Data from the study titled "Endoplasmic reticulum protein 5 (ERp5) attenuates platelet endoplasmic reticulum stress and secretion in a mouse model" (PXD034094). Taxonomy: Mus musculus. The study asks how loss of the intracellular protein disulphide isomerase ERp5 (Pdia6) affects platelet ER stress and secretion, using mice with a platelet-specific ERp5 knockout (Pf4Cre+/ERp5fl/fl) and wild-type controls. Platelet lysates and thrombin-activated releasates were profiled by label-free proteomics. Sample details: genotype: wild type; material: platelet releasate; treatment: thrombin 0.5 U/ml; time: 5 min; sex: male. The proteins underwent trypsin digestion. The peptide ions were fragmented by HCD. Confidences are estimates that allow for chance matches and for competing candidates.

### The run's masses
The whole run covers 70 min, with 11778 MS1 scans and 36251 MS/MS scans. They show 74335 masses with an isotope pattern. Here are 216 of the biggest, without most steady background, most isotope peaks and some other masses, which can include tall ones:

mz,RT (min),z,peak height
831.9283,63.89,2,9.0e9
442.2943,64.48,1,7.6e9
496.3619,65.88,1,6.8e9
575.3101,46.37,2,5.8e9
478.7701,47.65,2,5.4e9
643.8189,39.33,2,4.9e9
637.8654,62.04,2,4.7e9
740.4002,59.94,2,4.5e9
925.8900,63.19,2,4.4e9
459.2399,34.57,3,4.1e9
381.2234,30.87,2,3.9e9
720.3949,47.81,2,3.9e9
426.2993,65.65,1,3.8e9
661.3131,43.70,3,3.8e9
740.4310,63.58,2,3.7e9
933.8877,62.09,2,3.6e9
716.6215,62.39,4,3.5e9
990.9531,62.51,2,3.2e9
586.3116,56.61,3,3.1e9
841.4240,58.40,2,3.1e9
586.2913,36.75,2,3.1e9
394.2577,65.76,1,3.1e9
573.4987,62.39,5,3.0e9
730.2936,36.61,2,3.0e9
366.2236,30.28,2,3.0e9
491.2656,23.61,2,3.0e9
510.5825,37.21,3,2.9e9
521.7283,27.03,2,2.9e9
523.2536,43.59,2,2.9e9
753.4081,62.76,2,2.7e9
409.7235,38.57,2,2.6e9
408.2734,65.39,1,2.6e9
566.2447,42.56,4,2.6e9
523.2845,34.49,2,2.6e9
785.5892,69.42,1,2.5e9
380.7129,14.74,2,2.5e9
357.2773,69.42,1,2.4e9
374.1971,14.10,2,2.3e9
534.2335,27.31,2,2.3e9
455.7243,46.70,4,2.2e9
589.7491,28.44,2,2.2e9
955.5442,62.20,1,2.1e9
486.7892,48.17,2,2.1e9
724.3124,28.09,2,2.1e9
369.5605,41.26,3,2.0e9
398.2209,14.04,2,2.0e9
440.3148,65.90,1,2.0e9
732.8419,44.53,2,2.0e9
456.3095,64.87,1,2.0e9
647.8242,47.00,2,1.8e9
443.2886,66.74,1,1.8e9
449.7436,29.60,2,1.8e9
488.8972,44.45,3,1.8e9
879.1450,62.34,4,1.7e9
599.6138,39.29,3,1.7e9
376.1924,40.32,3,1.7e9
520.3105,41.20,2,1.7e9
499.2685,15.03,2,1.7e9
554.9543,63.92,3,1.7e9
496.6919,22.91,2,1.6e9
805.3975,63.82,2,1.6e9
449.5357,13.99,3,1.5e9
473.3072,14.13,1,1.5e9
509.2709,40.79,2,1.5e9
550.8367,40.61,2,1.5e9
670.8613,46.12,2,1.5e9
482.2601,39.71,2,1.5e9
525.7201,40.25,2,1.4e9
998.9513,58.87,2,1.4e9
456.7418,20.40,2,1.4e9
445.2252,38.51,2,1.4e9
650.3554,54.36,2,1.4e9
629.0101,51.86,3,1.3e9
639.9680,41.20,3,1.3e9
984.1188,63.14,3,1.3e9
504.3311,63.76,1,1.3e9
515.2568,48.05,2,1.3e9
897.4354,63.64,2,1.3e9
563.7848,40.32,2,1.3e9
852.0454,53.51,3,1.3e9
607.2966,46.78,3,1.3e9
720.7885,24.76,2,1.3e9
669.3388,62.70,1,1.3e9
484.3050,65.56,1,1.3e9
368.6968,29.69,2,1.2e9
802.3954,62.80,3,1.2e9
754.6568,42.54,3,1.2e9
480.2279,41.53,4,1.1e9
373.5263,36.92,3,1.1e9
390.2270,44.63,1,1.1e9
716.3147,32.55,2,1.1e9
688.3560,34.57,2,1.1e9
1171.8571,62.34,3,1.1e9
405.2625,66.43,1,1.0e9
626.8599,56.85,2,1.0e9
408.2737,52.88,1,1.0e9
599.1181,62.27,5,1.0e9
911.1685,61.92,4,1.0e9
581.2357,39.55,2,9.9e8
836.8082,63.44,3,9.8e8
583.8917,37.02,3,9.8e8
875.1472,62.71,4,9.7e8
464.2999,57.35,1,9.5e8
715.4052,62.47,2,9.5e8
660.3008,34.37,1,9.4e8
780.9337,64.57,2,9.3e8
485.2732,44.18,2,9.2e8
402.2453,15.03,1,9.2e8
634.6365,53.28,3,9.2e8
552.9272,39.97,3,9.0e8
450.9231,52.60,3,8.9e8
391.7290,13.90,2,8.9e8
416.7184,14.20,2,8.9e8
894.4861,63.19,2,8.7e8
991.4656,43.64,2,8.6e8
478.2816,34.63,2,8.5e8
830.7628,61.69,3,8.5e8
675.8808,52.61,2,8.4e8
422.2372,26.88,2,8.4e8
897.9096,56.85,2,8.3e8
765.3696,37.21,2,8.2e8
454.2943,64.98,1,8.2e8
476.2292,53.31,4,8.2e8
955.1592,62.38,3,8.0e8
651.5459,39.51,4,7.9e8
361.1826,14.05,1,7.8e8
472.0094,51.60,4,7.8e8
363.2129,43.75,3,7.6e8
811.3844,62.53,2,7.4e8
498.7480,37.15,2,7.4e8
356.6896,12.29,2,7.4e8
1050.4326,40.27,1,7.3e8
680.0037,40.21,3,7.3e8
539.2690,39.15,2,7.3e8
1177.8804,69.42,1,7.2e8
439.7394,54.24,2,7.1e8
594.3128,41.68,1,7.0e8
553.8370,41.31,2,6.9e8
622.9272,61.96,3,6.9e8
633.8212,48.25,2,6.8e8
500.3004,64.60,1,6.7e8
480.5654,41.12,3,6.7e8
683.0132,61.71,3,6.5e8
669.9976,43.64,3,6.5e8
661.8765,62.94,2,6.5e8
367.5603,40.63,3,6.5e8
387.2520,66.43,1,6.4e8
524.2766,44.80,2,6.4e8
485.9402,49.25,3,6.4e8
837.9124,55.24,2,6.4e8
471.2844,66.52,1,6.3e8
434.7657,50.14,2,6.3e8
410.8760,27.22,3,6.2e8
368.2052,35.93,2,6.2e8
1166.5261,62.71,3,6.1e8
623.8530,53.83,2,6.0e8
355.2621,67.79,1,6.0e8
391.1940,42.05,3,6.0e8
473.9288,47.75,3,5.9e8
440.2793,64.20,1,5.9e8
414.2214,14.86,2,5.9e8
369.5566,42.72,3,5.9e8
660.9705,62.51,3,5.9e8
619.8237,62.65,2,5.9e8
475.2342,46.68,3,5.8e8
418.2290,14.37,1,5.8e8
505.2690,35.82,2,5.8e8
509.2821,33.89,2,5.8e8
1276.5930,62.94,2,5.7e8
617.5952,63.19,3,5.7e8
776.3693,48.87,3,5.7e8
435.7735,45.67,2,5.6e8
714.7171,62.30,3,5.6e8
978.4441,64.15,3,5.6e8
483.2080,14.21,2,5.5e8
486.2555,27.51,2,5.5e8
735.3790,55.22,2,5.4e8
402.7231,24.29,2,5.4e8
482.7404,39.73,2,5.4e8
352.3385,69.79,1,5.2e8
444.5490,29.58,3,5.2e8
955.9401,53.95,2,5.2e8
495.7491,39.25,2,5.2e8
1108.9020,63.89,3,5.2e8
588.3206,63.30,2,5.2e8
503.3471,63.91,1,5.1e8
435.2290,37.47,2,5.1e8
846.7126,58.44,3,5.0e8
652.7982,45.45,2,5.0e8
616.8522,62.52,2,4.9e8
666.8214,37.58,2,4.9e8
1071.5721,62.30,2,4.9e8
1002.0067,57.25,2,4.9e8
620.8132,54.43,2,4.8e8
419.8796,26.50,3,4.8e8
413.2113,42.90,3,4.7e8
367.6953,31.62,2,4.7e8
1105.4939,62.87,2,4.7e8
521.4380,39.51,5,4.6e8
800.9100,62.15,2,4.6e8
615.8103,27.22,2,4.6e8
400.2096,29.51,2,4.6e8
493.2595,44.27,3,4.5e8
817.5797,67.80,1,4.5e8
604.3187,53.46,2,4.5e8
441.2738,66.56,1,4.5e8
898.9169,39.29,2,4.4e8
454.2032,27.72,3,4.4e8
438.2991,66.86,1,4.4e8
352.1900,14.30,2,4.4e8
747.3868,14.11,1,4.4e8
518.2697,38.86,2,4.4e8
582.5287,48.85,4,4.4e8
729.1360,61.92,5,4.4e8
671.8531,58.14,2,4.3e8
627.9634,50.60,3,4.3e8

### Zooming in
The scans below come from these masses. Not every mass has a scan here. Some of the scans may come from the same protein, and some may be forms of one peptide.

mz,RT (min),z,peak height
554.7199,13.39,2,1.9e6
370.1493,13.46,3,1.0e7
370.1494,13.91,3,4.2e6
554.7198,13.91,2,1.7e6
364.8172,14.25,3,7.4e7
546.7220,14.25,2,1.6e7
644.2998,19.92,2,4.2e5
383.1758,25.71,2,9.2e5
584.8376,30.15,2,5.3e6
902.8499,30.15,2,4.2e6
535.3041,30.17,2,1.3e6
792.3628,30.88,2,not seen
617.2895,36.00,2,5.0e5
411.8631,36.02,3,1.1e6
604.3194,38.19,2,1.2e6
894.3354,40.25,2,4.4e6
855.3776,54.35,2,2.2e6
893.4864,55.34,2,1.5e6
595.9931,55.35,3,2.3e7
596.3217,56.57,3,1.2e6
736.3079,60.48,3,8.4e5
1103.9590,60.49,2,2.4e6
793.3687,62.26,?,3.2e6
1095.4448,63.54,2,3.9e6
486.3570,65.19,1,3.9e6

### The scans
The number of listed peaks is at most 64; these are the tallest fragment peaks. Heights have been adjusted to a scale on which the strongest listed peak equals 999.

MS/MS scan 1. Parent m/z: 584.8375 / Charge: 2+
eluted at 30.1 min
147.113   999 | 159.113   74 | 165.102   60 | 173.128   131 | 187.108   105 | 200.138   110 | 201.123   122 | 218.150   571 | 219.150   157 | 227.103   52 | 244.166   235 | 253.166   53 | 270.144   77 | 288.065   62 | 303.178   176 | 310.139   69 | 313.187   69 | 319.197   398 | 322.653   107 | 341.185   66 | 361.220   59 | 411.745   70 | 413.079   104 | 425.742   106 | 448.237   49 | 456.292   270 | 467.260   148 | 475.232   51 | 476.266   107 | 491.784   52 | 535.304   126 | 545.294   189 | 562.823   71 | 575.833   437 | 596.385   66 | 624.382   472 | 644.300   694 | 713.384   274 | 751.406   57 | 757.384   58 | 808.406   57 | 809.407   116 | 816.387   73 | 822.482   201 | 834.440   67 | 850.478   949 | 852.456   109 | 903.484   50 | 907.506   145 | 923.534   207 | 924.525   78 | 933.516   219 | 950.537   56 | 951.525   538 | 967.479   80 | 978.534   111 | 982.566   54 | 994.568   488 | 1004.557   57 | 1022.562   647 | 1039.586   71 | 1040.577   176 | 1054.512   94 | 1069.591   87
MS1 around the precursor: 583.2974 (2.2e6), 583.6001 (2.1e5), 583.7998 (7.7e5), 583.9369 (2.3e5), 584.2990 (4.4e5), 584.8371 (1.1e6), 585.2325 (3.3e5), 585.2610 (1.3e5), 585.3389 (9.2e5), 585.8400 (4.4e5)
Peptide: VSIRPAPETAK (prob. 0.99)
Marked peaks: 147.113 y1, 159.113 a2, 187.108 b2, 200.138 y2-H2O, 201.123 y2-NH3, 218.150 y2, 227.103 int PE, 319.197 y3, 361.220 b7²⁺, 425.742 b8²⁺, 448.237 y4, 456.292 b4, 467.260 b9-H2O²⁺, 476.266 b9²⁺, 491.784 y9²⁺, 535.304 y10²⁺, 545.294 y5, 575.833 parent-H2O²⁺, 596.385 a6, 624.382 b6, 713.384 y7, 822.482 a8, 850.478 b8, 852.456 y8-NH3, 923.534 a9, 933.516 b9-H2O, 951.525 b9, 982.566 y9, 994.568 a10, 1004.557 b10-H2O, 1022.562 b10, 1069.591 y10

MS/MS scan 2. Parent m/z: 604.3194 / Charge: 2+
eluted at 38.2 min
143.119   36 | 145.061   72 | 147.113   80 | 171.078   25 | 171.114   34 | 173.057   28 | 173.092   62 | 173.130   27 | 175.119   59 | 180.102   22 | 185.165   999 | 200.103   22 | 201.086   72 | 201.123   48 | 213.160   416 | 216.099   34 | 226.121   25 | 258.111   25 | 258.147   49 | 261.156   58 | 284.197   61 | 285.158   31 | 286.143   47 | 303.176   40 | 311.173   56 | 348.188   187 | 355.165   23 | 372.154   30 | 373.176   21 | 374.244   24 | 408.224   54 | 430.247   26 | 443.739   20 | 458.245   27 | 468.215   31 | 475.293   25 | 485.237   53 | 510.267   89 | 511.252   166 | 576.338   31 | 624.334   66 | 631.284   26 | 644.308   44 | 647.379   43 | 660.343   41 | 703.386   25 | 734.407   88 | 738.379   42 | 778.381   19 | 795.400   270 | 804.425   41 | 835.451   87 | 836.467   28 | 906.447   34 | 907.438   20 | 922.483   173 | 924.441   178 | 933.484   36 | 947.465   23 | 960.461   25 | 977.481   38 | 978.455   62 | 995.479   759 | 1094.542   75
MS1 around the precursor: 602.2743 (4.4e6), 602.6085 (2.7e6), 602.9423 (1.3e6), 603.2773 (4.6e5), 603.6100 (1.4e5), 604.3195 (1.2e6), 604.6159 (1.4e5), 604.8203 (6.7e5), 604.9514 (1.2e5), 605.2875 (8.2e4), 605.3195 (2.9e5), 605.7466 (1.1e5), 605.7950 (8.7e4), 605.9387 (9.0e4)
Peptide: LVAEGNLYSNK (prob. 0.99)
Marked peaks: 143.119 int VA-CO, 147.113 y1, 171.114 int VA, 173.092 int AE-CO, 185.165 a2, 201.086 int AE, 213.160 b2, 261.156 y2, 284.197 b3, 348.188 y3, 372.154 int AEGN, 511.252 y4, 624.334 y5, 738.379 y6, 795.400 y7, 924.441 y8, 978.455 y9-NH3, 995.479 y9, 1094.542 y10
Probable co-eluting peptide: DGLSTSATTNLK, 2+, precursor 604.31. Ions: 173.057 b2, 576.338 y5, 734.407 y7, 835.451 y8, 922.483 y9

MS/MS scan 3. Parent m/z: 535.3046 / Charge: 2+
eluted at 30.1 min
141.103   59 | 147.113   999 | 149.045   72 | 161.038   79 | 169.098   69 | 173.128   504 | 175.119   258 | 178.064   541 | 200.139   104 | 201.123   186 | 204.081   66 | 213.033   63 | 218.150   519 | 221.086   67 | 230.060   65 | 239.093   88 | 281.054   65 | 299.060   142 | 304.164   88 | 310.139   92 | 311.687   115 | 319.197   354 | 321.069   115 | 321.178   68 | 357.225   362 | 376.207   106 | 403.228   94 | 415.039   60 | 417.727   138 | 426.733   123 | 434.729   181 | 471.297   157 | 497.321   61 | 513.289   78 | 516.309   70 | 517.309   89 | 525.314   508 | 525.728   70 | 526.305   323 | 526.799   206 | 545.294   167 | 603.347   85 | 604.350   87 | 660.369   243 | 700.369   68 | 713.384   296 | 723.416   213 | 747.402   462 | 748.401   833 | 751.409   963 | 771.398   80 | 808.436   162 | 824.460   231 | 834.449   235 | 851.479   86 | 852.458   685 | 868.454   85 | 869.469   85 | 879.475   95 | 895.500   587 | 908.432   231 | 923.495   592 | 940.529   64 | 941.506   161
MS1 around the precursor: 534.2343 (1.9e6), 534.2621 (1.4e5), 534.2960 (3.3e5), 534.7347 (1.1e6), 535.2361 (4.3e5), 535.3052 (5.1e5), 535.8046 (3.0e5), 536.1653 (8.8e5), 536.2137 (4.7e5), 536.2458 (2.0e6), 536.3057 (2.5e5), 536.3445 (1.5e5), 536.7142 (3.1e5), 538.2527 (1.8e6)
Relative to scan 1, the neutral mass is about 99.07 Da lighter. The two peak together, so the shorter may have broken off the longer in the ion source. Shared peaks include that scan's y1, y2, y3, y5 and y7. Moved by the same mass, divided by the ion's charge: scan 1's b4 to 357.225 (b3 here), b6 to 525.314 (b5 here), b7²⁺ to 311.687 (b6²⁺ here), b8 to 751.409 (b7 here), b8²⁺ to 376.207 (b7²⁺ here).
Peptide: SIRPAPETAK (prob. 0.99)
Marked peaks: 141.103 int PA-CO, 147.113 y1, 169.098 int PA, 173.128 a2, 200.139 y2-H2O, 201.123 b2, 218.150 y2, 311.687 b6²⁺, 319.197 y3, 357.225 b3, 376.207 b7²⁺, 417.727 b8-H2O²⁺, 426.733 b8²⁺, 497.321 a5, 525.314 b5, 545.294 y5, 713.384 y7, 723.416 a7, 751.409 b7, 824.460 a8, 834.449 b8-H2O, 851.479 y8-H2O, 852.458 b8, 895.500 a9, 923.495 b9

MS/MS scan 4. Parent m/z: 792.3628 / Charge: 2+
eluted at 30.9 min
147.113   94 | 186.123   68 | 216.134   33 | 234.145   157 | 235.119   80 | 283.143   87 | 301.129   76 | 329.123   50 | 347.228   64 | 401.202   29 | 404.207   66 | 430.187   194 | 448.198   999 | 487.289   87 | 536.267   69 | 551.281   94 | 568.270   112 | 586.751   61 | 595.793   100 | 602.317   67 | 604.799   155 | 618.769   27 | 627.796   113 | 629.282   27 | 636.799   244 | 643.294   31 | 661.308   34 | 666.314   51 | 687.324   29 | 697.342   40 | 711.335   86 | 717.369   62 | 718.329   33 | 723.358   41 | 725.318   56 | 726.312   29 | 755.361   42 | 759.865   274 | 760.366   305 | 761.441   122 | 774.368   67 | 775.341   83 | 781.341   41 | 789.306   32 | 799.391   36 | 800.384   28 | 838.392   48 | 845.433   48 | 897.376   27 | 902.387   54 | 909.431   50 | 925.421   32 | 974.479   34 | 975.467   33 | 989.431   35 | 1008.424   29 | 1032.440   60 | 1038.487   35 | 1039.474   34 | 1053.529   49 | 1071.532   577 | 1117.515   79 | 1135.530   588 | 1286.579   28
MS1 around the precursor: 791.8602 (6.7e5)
Peptide: FYHPEKDDGM[Oxidation]LSK via the M+1 peak (prob. 0.99)
Marked peaks: 147.113 y1, 216.134 y2-H2O, 234.145 y2, 235.119 int HP, 283.143 a2, 301.129 int YH, 347.228 y3, 430.187 b3-H2O, 448.198 b3, 487.289 y5-CH4SO, 536.267 y10-CH4SO²⁺, 551.281 y5, 568.270 y10²⁺, 602.317 y6-CH4SO, 604.799 y11-CH4SO²⁺, 627.796 y11-H2O²⁺, 636.799 y11²⁺, 666.314 y6, 718.329 y12²⁺, 759.865 parent-CH4SO²⁺, 760.366 parent-CH4SO²⁺ isotope, 781.341 y7, 845.433 y8-CH4SO, 909.431 y8, 974.479 y9-CH4SO, 1032.440 b8, 1038.487 y9, 1071.532 y10-CH4SO, 1117.515 y10-H2O, 1135.530 y10

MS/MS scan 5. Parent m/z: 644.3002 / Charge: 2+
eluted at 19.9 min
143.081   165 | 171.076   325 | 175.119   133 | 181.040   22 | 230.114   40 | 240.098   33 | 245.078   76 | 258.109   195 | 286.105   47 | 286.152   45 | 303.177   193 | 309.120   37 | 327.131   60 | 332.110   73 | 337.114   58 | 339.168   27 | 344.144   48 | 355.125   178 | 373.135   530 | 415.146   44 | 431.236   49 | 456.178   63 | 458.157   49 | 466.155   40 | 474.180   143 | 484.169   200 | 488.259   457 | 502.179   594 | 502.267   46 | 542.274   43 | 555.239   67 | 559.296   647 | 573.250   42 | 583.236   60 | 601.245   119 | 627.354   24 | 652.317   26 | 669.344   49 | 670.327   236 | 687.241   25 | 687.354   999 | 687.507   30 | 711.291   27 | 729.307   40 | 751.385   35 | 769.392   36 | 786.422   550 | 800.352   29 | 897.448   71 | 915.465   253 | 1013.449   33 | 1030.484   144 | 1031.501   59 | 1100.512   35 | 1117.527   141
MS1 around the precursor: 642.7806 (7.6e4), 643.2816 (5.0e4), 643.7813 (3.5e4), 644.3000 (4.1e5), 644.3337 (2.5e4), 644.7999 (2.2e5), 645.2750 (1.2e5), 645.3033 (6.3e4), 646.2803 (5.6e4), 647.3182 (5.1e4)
Peptide: [Delta:H(2)C(2)]-SGSDEVQAGQQR (prob. 0.90)
Marked peaks: 143.081 a2, 171.076 b2, 175.119 y1, 230.114 a3, 240.098 b3-H2O, 245.078 int DE, 258.109 b3, 286.152 y2-NH3, 303.177 y2, 332.110 int SDE, 344.144 int DEV, 355.125 b4-H2O, 373.135 b4, 431.236 y3, 474.180 a5, 484.169 b5-H2O, 488.259 y4, 502.179 b5, 542.274 y5-NH3, 559.296 y5, 573.250 a6, 583.236 b6-H2O, 601.245 b6, 670.327 y6-NH3, 687.354 y6, 711.291 b7-H2O, 729.307 b7, 769.392 y7-NH3, 786.422 y7, 897.448 y8-H2O, 915.465 y8, 1030.484 y9, 1117.527 y10

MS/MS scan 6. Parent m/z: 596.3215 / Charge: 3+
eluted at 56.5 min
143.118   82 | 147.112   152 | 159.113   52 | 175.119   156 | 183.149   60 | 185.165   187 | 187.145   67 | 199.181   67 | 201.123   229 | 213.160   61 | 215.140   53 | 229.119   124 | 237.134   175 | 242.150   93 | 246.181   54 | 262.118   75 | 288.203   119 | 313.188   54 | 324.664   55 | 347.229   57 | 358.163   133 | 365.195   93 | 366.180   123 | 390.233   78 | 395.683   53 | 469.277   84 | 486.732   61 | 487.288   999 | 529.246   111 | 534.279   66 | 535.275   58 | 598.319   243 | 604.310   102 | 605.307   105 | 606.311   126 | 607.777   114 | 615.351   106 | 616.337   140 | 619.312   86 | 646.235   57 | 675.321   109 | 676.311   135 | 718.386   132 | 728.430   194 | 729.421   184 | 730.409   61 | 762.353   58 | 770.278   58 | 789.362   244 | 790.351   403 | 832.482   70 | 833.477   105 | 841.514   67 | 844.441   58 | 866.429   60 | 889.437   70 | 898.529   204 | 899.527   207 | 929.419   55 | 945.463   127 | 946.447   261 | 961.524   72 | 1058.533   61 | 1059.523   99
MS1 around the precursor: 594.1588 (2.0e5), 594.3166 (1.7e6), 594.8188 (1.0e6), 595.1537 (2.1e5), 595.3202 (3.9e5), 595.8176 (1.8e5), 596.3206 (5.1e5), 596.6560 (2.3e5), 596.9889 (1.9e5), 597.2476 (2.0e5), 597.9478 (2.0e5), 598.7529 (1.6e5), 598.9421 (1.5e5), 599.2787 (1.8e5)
Peptide: VHQ[Deamidated]YFNVGLIQPGSVK (prob. 0.75); alternatively VHQYFN[Deamidated]VGLIQPGSVK (prob. 0.25)
Too few site-determining ions to place the modification firmly.
Marked peaks for the first candidate: 147.112 y1, 237.134 b2, 242.150 int IQ, 246.181 y2, 262.118 int FN, 366.180 b3, 390.233 y4, 395.683 b6²⁺, 469.277 y5-H2O, 487.288 y5, 529.246 b4, 598.319 y6-NH3, 615.351 y6, 676.311 b5, 728.430 y7, 762.353 a6, 790.351 b6, 841.514 y8, 844.441 y15²⁺, 889.437 b7, 898.529 y9, 899.527 y9 isotope, 929.419 b8-NH3, 946.447 b8, 1059.523 b9

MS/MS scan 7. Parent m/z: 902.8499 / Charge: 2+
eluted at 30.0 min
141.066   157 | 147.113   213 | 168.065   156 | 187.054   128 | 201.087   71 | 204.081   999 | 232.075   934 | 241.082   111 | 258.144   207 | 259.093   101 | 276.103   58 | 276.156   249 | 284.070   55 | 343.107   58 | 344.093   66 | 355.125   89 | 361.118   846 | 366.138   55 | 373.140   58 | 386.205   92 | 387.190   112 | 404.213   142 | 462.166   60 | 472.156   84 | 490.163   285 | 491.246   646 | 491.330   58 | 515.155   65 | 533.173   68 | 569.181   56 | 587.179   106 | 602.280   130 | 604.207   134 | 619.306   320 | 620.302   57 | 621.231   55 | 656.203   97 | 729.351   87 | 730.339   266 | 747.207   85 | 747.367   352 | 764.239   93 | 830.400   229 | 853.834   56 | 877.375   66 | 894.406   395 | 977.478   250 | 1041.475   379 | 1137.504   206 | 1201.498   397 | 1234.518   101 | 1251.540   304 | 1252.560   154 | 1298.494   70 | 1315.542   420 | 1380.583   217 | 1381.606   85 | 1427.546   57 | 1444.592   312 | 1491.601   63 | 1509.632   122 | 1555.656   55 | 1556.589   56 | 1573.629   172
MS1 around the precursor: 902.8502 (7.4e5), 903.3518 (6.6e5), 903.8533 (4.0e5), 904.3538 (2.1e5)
Peptide: C[Carbamidomethyl]AEENC[Carbamidomethyl]FM[Oxidation]QQSQEK (prob. 0.99)
Marked peaks: 147.113 y1, 201.087 int AE, 204.081 a2, 232.075 b2, 241.082 int EE-H2O, 258.144 y2-H2O, 259.093 int EE, 276.103 int M[Oxidation]Q, 276.156 y2, 343.107 b3-H2O, 361.118 b3, 386.205 y3-H2O, 387.190 y3-NH3, 404.213 y3, 462.166 a4, 472.156 b4-H2O, 490.163 b4, 491.246 y4, 587.179 b5-NH3, 602.280 y5-NH3, 604.207 b5, 619.306 y5, 729.351 y6-H2O, 730.339 y6-NH3, 747.207 b6-NH3, 747.367 y6, 764.239 b6, 830.400 y7-CH4SO, 877.375 y7-NH3, 894.406 y7, 977.478 y8-CH4SO, 1041.475 y8, 1137.504 y9-CH4SO, 1201.498 y9, 1251.540 y10-CH4SO, 1315.542 y10, 1380.583 y11-CH4SO, 1427.546 y11-NH3, 1444.592 y11, 1509.632 y12-CH4SO, 1556.589 y12-NH3, 1573.629 y12

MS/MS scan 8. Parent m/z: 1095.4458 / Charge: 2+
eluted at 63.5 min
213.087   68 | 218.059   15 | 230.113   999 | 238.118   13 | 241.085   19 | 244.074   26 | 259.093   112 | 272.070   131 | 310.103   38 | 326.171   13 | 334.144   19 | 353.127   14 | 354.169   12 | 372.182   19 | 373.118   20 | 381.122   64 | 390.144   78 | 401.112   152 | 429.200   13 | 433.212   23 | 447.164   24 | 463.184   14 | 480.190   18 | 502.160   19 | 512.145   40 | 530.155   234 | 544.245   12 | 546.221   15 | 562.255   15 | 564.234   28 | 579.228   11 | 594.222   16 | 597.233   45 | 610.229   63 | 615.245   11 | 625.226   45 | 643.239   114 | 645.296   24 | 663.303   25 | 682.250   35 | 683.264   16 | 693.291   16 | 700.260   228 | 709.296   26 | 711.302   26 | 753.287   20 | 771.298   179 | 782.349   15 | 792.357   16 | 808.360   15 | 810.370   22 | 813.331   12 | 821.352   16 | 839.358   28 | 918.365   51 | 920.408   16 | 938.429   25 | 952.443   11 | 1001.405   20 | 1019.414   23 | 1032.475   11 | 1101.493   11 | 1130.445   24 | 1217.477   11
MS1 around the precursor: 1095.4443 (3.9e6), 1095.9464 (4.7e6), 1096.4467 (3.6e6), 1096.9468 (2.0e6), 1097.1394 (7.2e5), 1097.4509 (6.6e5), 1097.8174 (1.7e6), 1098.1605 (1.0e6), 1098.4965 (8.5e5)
Peptide: [Gln->pyro-Glu]-QC[Carbamidomethyl]EELGAFTESM[Oxidation]VVYGC[Carbamidomethyl]PN (prob. 0.99)
Marked peaks: 213.087 y2-NH3, 218.059 int GC[Carbamidomethyl], 230.113 y2, 244.074 a2, 259.093 int EE, 272.070 b2, 334.144 int SM[Oxidation]V, 373.118 a3, 381.122 int YGC[Carbamidomethyl], 390.144 y3, 401.112 b3, 429.200 int EELG, 433.212 int SM[Oxidation]VV, 447.164 y4, 463.184 int ESM[Oxidation]V, 480.190 int VYGC[Carbamidomethyl], 502.160 a4, 512.145 b4-H2O, 530.155 b4, 610.229 y5, 615.245 a5, 625.226 b5-H2O, 643.239 b5, 682.250 b6-H2O, 700.260 b6, 709.296 y6, 753.287 b7-H2O, 771.298 b7, 808.360 y7, 918.365 b8, 1001.405 b9-H2O, 1019.414 b9, 1130.445 b10-H2O, 1217.477 b11-H2O

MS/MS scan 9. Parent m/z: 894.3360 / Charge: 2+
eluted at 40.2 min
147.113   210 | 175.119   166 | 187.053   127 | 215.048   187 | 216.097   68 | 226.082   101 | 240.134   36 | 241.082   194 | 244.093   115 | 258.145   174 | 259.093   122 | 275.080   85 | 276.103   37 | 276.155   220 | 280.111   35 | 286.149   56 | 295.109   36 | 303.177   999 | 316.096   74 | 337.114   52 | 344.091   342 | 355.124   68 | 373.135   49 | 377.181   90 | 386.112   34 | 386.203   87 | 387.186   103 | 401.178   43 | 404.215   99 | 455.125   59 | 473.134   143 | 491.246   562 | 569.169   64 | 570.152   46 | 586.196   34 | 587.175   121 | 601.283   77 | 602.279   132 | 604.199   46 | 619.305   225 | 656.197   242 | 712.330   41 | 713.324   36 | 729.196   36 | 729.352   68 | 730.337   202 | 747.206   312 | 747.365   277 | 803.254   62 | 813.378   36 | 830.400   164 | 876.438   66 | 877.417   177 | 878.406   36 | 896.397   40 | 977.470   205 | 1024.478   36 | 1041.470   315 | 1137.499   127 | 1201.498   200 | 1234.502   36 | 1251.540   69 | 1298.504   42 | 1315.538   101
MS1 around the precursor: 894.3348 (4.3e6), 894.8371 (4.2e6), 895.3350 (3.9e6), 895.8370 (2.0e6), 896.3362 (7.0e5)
Relative to scan 7, this peptide measures about 17.03 Da lighter. The peaks in common include scan 7's y2, y3, y4, y5, y6, y8, y9 and y10. Moved by the same mass: scan 7's b2 to 215.048, b3 to 344.091, b4 to 473.134, b5 to 587.175, b6 to 747.206.
Peptide: C[Pyro-carbamidomethyl]AEENC[Carbamidomethyl]FM[Oxidation]QQSQEK (prob. 0.75)
Marked peaks: 147.113 y1, 187.053 a2, 215.048 b2, 216.097 int QS, 226.082 int EN-H2O, 241.082 int EE-H2O, 244.093 int EN, 258.145 y2-H2O, 259.093 int EE, 275.080 int NC[Carbamidomethyl], 276.103 int M[Oxidation]Q, 276.155 y2, 295.109 int FM[Oxidation], 316.096 a3, 344.091 b3, 355.124 int EEN-H2O, 373.135 int EEN, 386.203 y3-H2O, 387.186 y3-NH3, 404.215 y3, 455.125 b4-H2O, 473.134 b4, 491.246 y4, 569.169 b5-H2O, 570.152 b5-NH3, 587.175 b5, 602.279 y5-NH3, 619.305 y5, 729.196 b6-H2O, 729.352 y6-H2O, 730.337 y6-NH3, 747.206 b6, 747.365 y6, 830.400 y7-CH4SO, 977.470 y8-CH4SO, 1041.470 y8, 1137.499 y9-CH4SO, 1201.498 y9, 1251.540 y10-CH4SO, 1298.504 y10-NH3, 1315.538 y10

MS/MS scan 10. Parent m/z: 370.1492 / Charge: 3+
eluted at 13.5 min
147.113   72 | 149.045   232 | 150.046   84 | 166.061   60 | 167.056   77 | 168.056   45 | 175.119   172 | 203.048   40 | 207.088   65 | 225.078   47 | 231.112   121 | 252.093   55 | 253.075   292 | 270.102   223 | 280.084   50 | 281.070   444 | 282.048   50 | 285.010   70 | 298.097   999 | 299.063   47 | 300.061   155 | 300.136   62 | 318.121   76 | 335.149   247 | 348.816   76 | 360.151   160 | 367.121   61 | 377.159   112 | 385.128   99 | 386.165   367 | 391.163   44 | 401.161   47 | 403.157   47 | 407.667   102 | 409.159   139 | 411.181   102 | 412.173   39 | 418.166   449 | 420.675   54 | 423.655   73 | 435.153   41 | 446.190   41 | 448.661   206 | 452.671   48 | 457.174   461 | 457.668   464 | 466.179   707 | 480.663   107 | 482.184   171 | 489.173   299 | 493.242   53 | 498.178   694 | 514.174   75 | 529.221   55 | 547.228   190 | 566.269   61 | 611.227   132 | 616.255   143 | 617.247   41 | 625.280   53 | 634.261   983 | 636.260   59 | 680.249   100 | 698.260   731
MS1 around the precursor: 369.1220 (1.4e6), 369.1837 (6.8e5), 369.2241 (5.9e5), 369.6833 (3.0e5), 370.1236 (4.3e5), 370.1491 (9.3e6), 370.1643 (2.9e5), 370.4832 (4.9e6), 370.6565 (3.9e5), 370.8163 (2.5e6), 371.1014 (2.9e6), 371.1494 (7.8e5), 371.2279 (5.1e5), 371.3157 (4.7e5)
Peptide: LC[Carbamidomethyl]HSEM[Oxidation]C[Carbamidomethyl]R (prob. 0.99)
Marked peaks: 175.119 y1, 318.121 y2-NH3, 335.149 y2, 348.816 parent-CH4SO³⁺, 367.121 int C[Carbamidomethyl]HS-H2O, 385.128 int C[Carbamidomethyl]HS, 386.165 y6-CH4SO²⁺, 409.159 y6-H2O²⁺, 411.181 b3, 418.166 y6²⁺, 466.179 y7-CH4SO²⁺, 482.184 y3, 489.173 y7-H2O²⁺, 498.178 y7²⁺, 514.174 int C[Carbamidomethyl]HSE, 547.228 y4-CH4SO, 611.227 y4, 634.261 y5-CH4SO, 680.249 y5-H2O, 698.260 y5

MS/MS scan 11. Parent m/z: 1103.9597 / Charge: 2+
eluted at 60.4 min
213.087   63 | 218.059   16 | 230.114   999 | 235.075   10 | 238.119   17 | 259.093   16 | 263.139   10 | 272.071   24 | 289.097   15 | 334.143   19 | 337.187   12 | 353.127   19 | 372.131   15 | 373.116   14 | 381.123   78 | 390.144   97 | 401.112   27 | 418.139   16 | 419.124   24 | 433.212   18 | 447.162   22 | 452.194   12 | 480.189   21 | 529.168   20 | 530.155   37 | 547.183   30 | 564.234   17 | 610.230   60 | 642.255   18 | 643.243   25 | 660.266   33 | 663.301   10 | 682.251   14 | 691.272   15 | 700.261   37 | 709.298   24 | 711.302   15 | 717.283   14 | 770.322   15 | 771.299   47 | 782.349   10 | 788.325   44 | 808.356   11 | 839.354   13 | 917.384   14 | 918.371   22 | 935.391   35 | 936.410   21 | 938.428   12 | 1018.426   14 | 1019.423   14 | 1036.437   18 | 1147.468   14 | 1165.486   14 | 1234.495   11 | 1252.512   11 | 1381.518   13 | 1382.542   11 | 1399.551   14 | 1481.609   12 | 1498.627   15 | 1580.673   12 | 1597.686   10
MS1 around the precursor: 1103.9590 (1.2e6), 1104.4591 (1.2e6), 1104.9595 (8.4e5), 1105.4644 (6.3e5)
Against scan 8, the neutral mass is about 17.03 Da heavier. The peaks in common include scan 8's y2, y3, y4, y5, y6 and y7. Shifted by that mass: that scan's b2 to 289.097, b3 to 418.139, b4 to 547.183, b5 to 660.266, b6 to 717.283.
Peptide: QC[Carbamidomethyl]EELGAFTESM[Oxidation]VVYGC[Carbamidomethyl]PN (prob. 0.99)
Marked peaks: 213.087 y2-NH3, 218.059 int GC[Carbamidomethyl], 230.114 y2, 235.075 int SM[Oxidation], 259.093 int EE, 263.139 int VY, 272.071 b2-NH3, 289.097 b2, 334.143 int SM[Oxidation]V, 372.131 y3-H2O, 373.116 y3-NH3, 381.123 int YGC[Carbamidomethyl], 390.144 y3, 401.112 b3-NH3, 418.139 b3, 419.124 int C[Carbamidomethyl]EE, 433.212 int SM[Oxidation]VV, 447.162 y4, 480.189 int VYGC[Carbamidomethyl], 529.168 b4-H2O, 530.155 b4-NH3, 547.183 b4, 610.230 y5, 642.255 b5-H2O, 643.243 b5-NH3, 660.266 b5, 700.261 b6-NH3, 709.298 y6, 717.283 b6, 770.322 b7-H2O, 771.299 b7-NH3, 788.325 b7, 808.356 y7, 917.384 b8-H2O, 918.371 b8-NH3, 935.391 b8, 1018.426 b9-H2O, 1019.423 b9-NH3, 1036.437 b9, 1147.468 b10-H2O, 1165.486 b10, 1234.495 b11-H2O, 1252.512 b11, 1399.551 b12, 1481.609 b13-NH3, 1498.627 b13, 1580.673 b14-NH3, 1597.686 b14

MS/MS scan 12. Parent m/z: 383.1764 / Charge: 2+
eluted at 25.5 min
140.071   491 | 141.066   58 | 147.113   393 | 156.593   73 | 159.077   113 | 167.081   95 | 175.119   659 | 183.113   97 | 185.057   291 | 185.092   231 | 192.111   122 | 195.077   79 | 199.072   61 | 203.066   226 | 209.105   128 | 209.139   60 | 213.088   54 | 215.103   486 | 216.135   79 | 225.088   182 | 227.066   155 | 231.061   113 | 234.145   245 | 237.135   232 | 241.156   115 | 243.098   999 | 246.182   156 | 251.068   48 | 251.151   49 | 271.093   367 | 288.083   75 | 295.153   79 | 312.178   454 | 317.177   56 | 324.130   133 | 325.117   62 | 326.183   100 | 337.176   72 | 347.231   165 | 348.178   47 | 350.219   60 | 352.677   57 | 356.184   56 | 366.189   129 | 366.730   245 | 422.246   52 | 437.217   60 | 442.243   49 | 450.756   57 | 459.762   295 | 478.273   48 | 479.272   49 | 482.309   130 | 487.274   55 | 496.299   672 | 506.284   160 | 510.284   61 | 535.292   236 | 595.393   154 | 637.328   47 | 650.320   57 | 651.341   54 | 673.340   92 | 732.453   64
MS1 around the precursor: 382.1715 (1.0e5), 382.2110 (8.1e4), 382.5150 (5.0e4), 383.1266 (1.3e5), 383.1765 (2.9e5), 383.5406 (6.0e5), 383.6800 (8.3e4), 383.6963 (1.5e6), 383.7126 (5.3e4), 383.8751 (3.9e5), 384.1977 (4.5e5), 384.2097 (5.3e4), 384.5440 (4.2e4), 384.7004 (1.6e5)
Peptide: DDGMLSK (prob. 0.99)
Marked peaks: 147.113 y1, 203.066 a2, 216.135 y2-H2O, 231.061 b2, 234.145 y2, 288.083 b3, 347.231 y3, 478.273 y4, 535.292 y5, 650.320 y6

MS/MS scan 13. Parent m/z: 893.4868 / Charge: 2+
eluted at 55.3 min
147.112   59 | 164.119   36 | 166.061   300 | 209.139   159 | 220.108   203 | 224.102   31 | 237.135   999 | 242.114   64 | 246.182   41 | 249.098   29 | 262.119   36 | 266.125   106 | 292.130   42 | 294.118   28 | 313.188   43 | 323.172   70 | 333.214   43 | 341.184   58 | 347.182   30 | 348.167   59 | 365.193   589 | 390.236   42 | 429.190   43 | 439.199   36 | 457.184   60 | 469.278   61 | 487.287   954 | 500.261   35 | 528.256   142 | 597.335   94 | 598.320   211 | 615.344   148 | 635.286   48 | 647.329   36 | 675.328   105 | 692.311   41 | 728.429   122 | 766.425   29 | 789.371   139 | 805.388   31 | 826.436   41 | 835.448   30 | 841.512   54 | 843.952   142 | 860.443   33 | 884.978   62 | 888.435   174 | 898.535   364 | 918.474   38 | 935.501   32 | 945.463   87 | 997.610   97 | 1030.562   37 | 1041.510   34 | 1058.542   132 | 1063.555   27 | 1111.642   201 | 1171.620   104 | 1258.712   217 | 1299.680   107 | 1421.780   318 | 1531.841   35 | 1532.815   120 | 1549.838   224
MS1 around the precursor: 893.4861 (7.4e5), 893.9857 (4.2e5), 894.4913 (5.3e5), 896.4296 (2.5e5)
Peptide: VHQYFNVGLIQPGSVK (prob. 0.99)
Marked peaks: 147.112 y1, 209.139 a2, 224.102 int PGS-H2O, 237.135 b2, 242.114 int PGS, 246.182 y2, 262.119 int FN, 266.125 int HQ, 292.130 int QY, 333.214 y3, 341.184 int PGSV, 347.182 b3-H2O, 348.167 b3-NH3, 365.193 b3, 390.236 y4, 429.190 int HQY, 439.199 int QYF, 469.278 y5-H2O, 487.287 y5, 500.261 a4, 528.256 b4, 597.335 y6-H2O, 598.320 y6-NH3, 615.344 y6, 647.329 a5, 675.328 b5, 728.429 y7, 766.425 y14-H2O²⁺, 789.371 b6, 835.448 y15-NH3²⁺, 841.512 y8, 843.952 y15²⁺, 860.443 a7, 884.978 parent-NH3²⁺, 888.435 b7, 898.535 y9, 945.463 b8, 997.610 y10, 1041.510 b9-NH3, 1058.542 b9, 1111.642 y11, 1171.620 b10, 1258.712 y12, 1299.680 b11, 1421.780 y13, 1531.841 y14-H2O, 1532.815 y14-NH3, 1549.838 y14

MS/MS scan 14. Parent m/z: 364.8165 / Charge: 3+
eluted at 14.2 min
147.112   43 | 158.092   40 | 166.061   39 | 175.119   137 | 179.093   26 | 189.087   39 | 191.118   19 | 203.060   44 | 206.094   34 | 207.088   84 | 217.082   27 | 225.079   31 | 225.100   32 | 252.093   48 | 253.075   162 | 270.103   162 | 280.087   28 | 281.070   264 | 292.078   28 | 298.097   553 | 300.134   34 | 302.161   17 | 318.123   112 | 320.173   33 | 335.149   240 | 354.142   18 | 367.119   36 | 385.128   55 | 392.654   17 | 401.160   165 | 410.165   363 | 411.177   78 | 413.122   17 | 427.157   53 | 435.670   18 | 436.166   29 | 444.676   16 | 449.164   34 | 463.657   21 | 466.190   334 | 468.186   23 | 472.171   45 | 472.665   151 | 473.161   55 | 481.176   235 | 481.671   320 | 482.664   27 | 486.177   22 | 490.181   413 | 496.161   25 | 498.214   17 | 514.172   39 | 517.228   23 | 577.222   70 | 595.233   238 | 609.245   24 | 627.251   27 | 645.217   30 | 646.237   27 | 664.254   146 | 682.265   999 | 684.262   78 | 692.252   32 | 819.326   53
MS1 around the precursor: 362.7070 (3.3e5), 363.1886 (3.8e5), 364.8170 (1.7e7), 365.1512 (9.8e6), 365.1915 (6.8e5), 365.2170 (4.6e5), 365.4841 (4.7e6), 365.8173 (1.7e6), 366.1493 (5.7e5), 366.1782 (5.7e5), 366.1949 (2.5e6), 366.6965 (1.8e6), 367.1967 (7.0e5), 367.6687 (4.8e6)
Relative to scan 10, the neutral mass is about 16.00 Da lighter. Recurring here: that scan's b3, y1 and y2. Shifted by that mass, divided by the ion's charge: that scan's y3 to 466.190, y4 to 595.233, y5 to 682.265, y6²⁺ to 410.165, y7²⁺ to 490.181.
Peptide: LC[Carbamidomethyl]HSEMC[Carbamidomethyl]R (prob. 0.99)
Marked peaks: 158.092 y1-NH3, 175.119 y1, 189.087 int SE-CO, 206.094 b3²⁺, 207.088 int HS-H2O, 217.082 int SE, 225.100 int HS, 270.103 int C[Carbamidomethyl]H-CO, 292.078 int MC[Carbamidomethyl], 298.097 int C[Carbamidomethyl]H, 318.123 y2-NH3, 335.149 y2, 354.142 int HSE, 367.119 int C[Carbamidomethyl]HS-H2O, 385.128 int C[Carbamidomethyl]HS, 401.160 y6-H2O²⁺, 410.165 y6²⁺, 411.177 b3, 449.164 y3-NH3, 466.190 y3, 481.176 y7-H2O²⁺, 481.671 y7-NH3²⁺, 490.181 y7²⁺, 498.214 b4, 514.172 int C[Carbamidomethyl]HSE, 577.222 y4-H2O, 595.233 y4, 609.245 b5-H2O, 627.251 b5, 664.254 y5-H2O, 682.265 y5, 819.326 y6

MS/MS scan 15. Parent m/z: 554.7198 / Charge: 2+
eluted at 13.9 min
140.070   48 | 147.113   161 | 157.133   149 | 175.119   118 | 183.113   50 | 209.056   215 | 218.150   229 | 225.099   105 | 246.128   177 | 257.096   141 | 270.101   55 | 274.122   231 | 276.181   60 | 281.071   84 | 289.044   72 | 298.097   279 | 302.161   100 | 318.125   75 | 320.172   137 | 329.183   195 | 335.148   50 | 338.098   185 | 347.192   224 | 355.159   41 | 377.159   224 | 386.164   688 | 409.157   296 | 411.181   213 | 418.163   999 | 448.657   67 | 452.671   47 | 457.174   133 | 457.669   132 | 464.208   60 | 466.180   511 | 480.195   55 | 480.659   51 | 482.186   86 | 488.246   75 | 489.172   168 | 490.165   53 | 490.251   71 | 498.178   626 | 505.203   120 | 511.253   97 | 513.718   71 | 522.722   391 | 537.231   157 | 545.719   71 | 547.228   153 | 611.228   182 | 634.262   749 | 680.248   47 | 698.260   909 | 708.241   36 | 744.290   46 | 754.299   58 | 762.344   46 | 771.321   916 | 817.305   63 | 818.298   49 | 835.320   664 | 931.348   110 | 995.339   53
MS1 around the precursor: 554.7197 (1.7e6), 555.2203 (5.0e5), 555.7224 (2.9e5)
Same neutral mass as scan 10, at another charge and at about the same time. Shared peaks include that scan's b3, y1, y2, y3, y4, y5, y6²⁺ and y7²⁺.
Peptide: LC[Carbamidomethyl]HSEM[Oxidation]C[Carbamidomethyl]R (prob. 0.99)
Marked peaks: 175.119 y1, 225.099 int HS, 246.128 a2, 270.101 int C[Carbamidomethyl]H-CO, 274.122 b2, 298.097 int C[Carbamidomethyl]H, 318.125 y2-NH3, 335.148 y2, 386.164 y6-CH4SO²⁺, 409.157 y6-H2O²⁺, 411.181 b3, 418.163 y6²⁺, 466.180 y7-CH4SO²⁺, 482.186 y3, 489.172 y7-H2O²⁺, 498.178 y7²⁺, 522.722 parent-CH4SO²⁺, 545.719 parent-H2O²⁺, 547.228 y4-CH4SO, 611.228 y4, 634.262 y5-CH4SO, 680.248 y5-H2O, 698.260 y5, 771.321 y6-CH4SO, 817.305 y6-H2O, 818.298 y6-NH3, 835.320 y6, 931.348 y7-CH4SO

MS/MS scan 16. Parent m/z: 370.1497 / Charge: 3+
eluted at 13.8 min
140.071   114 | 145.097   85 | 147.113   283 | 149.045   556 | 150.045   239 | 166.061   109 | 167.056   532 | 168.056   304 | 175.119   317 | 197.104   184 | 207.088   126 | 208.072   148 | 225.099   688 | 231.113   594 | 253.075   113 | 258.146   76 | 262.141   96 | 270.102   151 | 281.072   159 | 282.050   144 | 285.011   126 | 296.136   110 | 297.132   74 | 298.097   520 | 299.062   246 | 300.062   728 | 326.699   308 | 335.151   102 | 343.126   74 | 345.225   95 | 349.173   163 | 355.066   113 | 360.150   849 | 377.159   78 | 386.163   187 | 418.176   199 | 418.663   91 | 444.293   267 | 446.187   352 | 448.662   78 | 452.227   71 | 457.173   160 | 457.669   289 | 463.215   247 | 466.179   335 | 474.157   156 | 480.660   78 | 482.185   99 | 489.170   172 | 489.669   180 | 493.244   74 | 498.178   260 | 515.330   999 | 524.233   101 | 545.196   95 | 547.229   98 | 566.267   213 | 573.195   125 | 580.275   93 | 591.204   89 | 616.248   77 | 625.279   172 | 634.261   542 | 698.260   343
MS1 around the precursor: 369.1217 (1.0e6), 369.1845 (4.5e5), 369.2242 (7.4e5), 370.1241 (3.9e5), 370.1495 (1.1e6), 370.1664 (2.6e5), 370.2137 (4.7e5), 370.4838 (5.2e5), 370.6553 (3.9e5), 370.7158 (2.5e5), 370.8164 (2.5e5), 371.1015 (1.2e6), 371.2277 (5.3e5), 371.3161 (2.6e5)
The same precursor as scan 10 and at about the same time. Shared peaks include that scan's y1, y2, y3, y5 and y7²⁺.
Peptide: LC[Carbamidomethyl]HSEM[Oxidation]C[Carbamidomethyl]R (prob. 0.70)
Marked peaks: 175.119 y1, 335.151 y2, 466.179 y7-CH4SO²⁺, 482.185 y3, 489.170 y7-H2O²⁺, 489.669 y7-NH3²⁺, 498.178 y7²⁺, 547.229 y4-CH4SO, 634.261 y5-CH4SO, 698.260 y5

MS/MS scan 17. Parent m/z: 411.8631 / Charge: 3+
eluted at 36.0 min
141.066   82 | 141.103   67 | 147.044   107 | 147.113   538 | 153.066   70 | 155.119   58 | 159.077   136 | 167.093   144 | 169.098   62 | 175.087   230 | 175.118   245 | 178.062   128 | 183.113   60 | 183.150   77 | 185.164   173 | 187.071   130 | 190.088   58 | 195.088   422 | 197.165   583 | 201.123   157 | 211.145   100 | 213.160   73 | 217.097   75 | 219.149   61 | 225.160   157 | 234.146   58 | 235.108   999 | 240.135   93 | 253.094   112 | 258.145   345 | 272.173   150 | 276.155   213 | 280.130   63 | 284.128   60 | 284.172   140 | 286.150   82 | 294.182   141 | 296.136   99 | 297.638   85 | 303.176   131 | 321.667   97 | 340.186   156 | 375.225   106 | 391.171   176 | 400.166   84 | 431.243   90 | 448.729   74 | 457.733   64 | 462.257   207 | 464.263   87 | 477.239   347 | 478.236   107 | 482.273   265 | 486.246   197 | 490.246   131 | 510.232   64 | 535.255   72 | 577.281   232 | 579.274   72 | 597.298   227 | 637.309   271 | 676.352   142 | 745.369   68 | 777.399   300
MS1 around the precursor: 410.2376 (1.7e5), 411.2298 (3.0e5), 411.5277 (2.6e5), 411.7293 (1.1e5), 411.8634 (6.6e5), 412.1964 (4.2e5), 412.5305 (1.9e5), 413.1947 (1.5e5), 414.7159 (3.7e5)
Peptide: DFGHTVDSVEK (prob. 0.99)
Marked peaks: 147.113 y1, 235.108 a2, 258.145 y2-H2O, 276.155 y2, 296.136 int GHT, 375.225 y3, 448.729 y8-H2O²⁺, 457.733 y8²⁺, 462.257 y4, 477.239 y9-H2O²⁺, 486.246 y9²⁺, 577.281 y5, 676.352 y6, 777.399 y7

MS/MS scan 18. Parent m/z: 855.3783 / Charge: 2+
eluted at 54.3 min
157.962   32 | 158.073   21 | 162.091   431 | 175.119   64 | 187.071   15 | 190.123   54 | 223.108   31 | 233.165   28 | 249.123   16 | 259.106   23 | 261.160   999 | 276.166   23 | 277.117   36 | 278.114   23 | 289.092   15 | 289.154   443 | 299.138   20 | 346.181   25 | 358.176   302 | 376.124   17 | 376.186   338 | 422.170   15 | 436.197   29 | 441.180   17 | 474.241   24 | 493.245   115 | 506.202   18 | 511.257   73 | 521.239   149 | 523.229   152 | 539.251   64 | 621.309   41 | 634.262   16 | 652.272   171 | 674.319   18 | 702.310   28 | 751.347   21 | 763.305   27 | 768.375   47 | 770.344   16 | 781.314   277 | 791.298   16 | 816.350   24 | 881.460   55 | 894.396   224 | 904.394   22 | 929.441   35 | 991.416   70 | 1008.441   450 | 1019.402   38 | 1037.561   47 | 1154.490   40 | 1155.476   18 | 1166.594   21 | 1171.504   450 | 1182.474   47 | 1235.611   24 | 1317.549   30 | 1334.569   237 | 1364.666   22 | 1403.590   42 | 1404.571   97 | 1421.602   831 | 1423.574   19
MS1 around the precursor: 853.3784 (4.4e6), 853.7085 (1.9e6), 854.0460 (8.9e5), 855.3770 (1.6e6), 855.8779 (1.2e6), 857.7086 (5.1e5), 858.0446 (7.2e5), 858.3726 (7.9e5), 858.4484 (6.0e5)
Peptide: [Delta:H(2)C(2)]-VYSYYNLEESC[Carbamidomethyl]TR (prob. 0.75)
Marked peaks: 175.119 y1, 261.160 a2, 276.166 y2, 278.114 int YN, 289.154 b2, 358.176 b3-H2O, 376.186 b3, 436.197 y3, 506.202 y4-NH3, 511.257 a4, 521.239 b4-H2O, 523.229 y4, 539.251 b4, 634.262 y5-H2O, 652.272 y5, 674.319 a5, 702.310 b5, 763.305 y6-H2O, 781.314 y6, 816.350 b6, 894.396 y7, 929.441 b7, 991.416 y8-NH3, 1008.441 y8, 1171.504 y9, 1317.549 y10-NH3, 1334.569 y10, 1403.590 y11-H2O, 1404.571 y11-NH3, 1421.602 y11

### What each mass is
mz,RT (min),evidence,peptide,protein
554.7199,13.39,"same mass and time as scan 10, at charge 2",LC[Carbamidomethyl]HSEM[Oxidation]C[Carbamidomethyl]R,C3
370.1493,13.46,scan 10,LC[Carbamidomethyl]HSEM[Oxidation]C[Carbamidomethyl]R,C3
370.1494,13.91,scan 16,LC[Carbamidomethyl]HSEM[Oxidation]C[Carbamidomethyl]R (uncertain),"C3, if the peptide is right"
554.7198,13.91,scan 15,LC[Carbamidomethyl]HSEM[Oxidation]C[Carbamidomethyl]R,C3
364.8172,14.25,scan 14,LC[Carbamidomethyl]HSEMC[Carbamidomethyl]R,C3
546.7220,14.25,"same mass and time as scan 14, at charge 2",LC[Carbamidomethyl]HSEMC[Carbamidomethyl]R,C3
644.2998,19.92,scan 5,[Delta:H(2)C(2)]-SGSDEVQAGQQR,C3
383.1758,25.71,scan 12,DDGMLSK,C3
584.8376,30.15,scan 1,VSIRPAPETAK,C3
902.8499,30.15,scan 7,C[Carbamidomethyl]AEENC[Carbamidomethyl]FM[Oxidation]QQSQEK,C3
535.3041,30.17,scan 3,SIRPAPETAK,C3
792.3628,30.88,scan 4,FYHPEKDDGM[Oxidation]LSK via the M+1 peak,C3
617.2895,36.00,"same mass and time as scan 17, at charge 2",DFGHTVDSVEK,Sptb
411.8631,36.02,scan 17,DFGHTVDSVEK,Sptb
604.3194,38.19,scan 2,LVAEGNLYSNK,Sptb
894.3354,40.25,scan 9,C[Pyro-carbamidomethyl]AEENC[Carbamidomethyl]FM[Oxidation]QQSQEK (uncertain),"C3, if the peptide is right"
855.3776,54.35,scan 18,[Delta:H(2)C(2)]-VYSYYNLEESC[Carbamidomethyl]TR (uncertain),"C3, if the peptide is right"
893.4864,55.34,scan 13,VHQYFNVGLIQPGSVK,C3
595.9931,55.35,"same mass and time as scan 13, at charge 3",VHQYFNVGLIQPGSVK,C3
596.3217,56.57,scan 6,VHQ[Deamidated]YFNVGLIQPGSVK (site uncertain),C3
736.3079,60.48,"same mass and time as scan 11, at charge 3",QC[Carbamidomethyl]EELGAFTESM[Oxidation]VVYGC[Carbamidomethyl]PN,C3
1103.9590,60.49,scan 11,QC[Carbamidomethyl]EELGAFTESM[Oxidation]VVYGC[Carbamidomethyl]PN,C3
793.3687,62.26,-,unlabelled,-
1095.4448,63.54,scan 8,[Gln->pyro-Glu]-QC[Carbamidomethyl]EELGAFTESM[Oxidation]VVYGC[Carbamidomethyl]PN,C3
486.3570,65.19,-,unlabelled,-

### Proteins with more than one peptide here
- Scans 1, 3, 4, 5, 6, 7, 8, 10, 11, 12, 13, 14 and 15: 9 peptides of Complement C3 (C3, P01027). These scans cover residues 1365-1375, 1463-1478, 1492-1526, 1571-1582 and 1645-1663 of its 1663 residues. Scans 9, 16 and 18 may belong here too.
- Scans 2 and 17: 2 peptides of Spectrin beta chain, erythrocytic (Sptb, P15508). These scans cover residues 1226-1236 and 2027-2037 of its 2128 residues.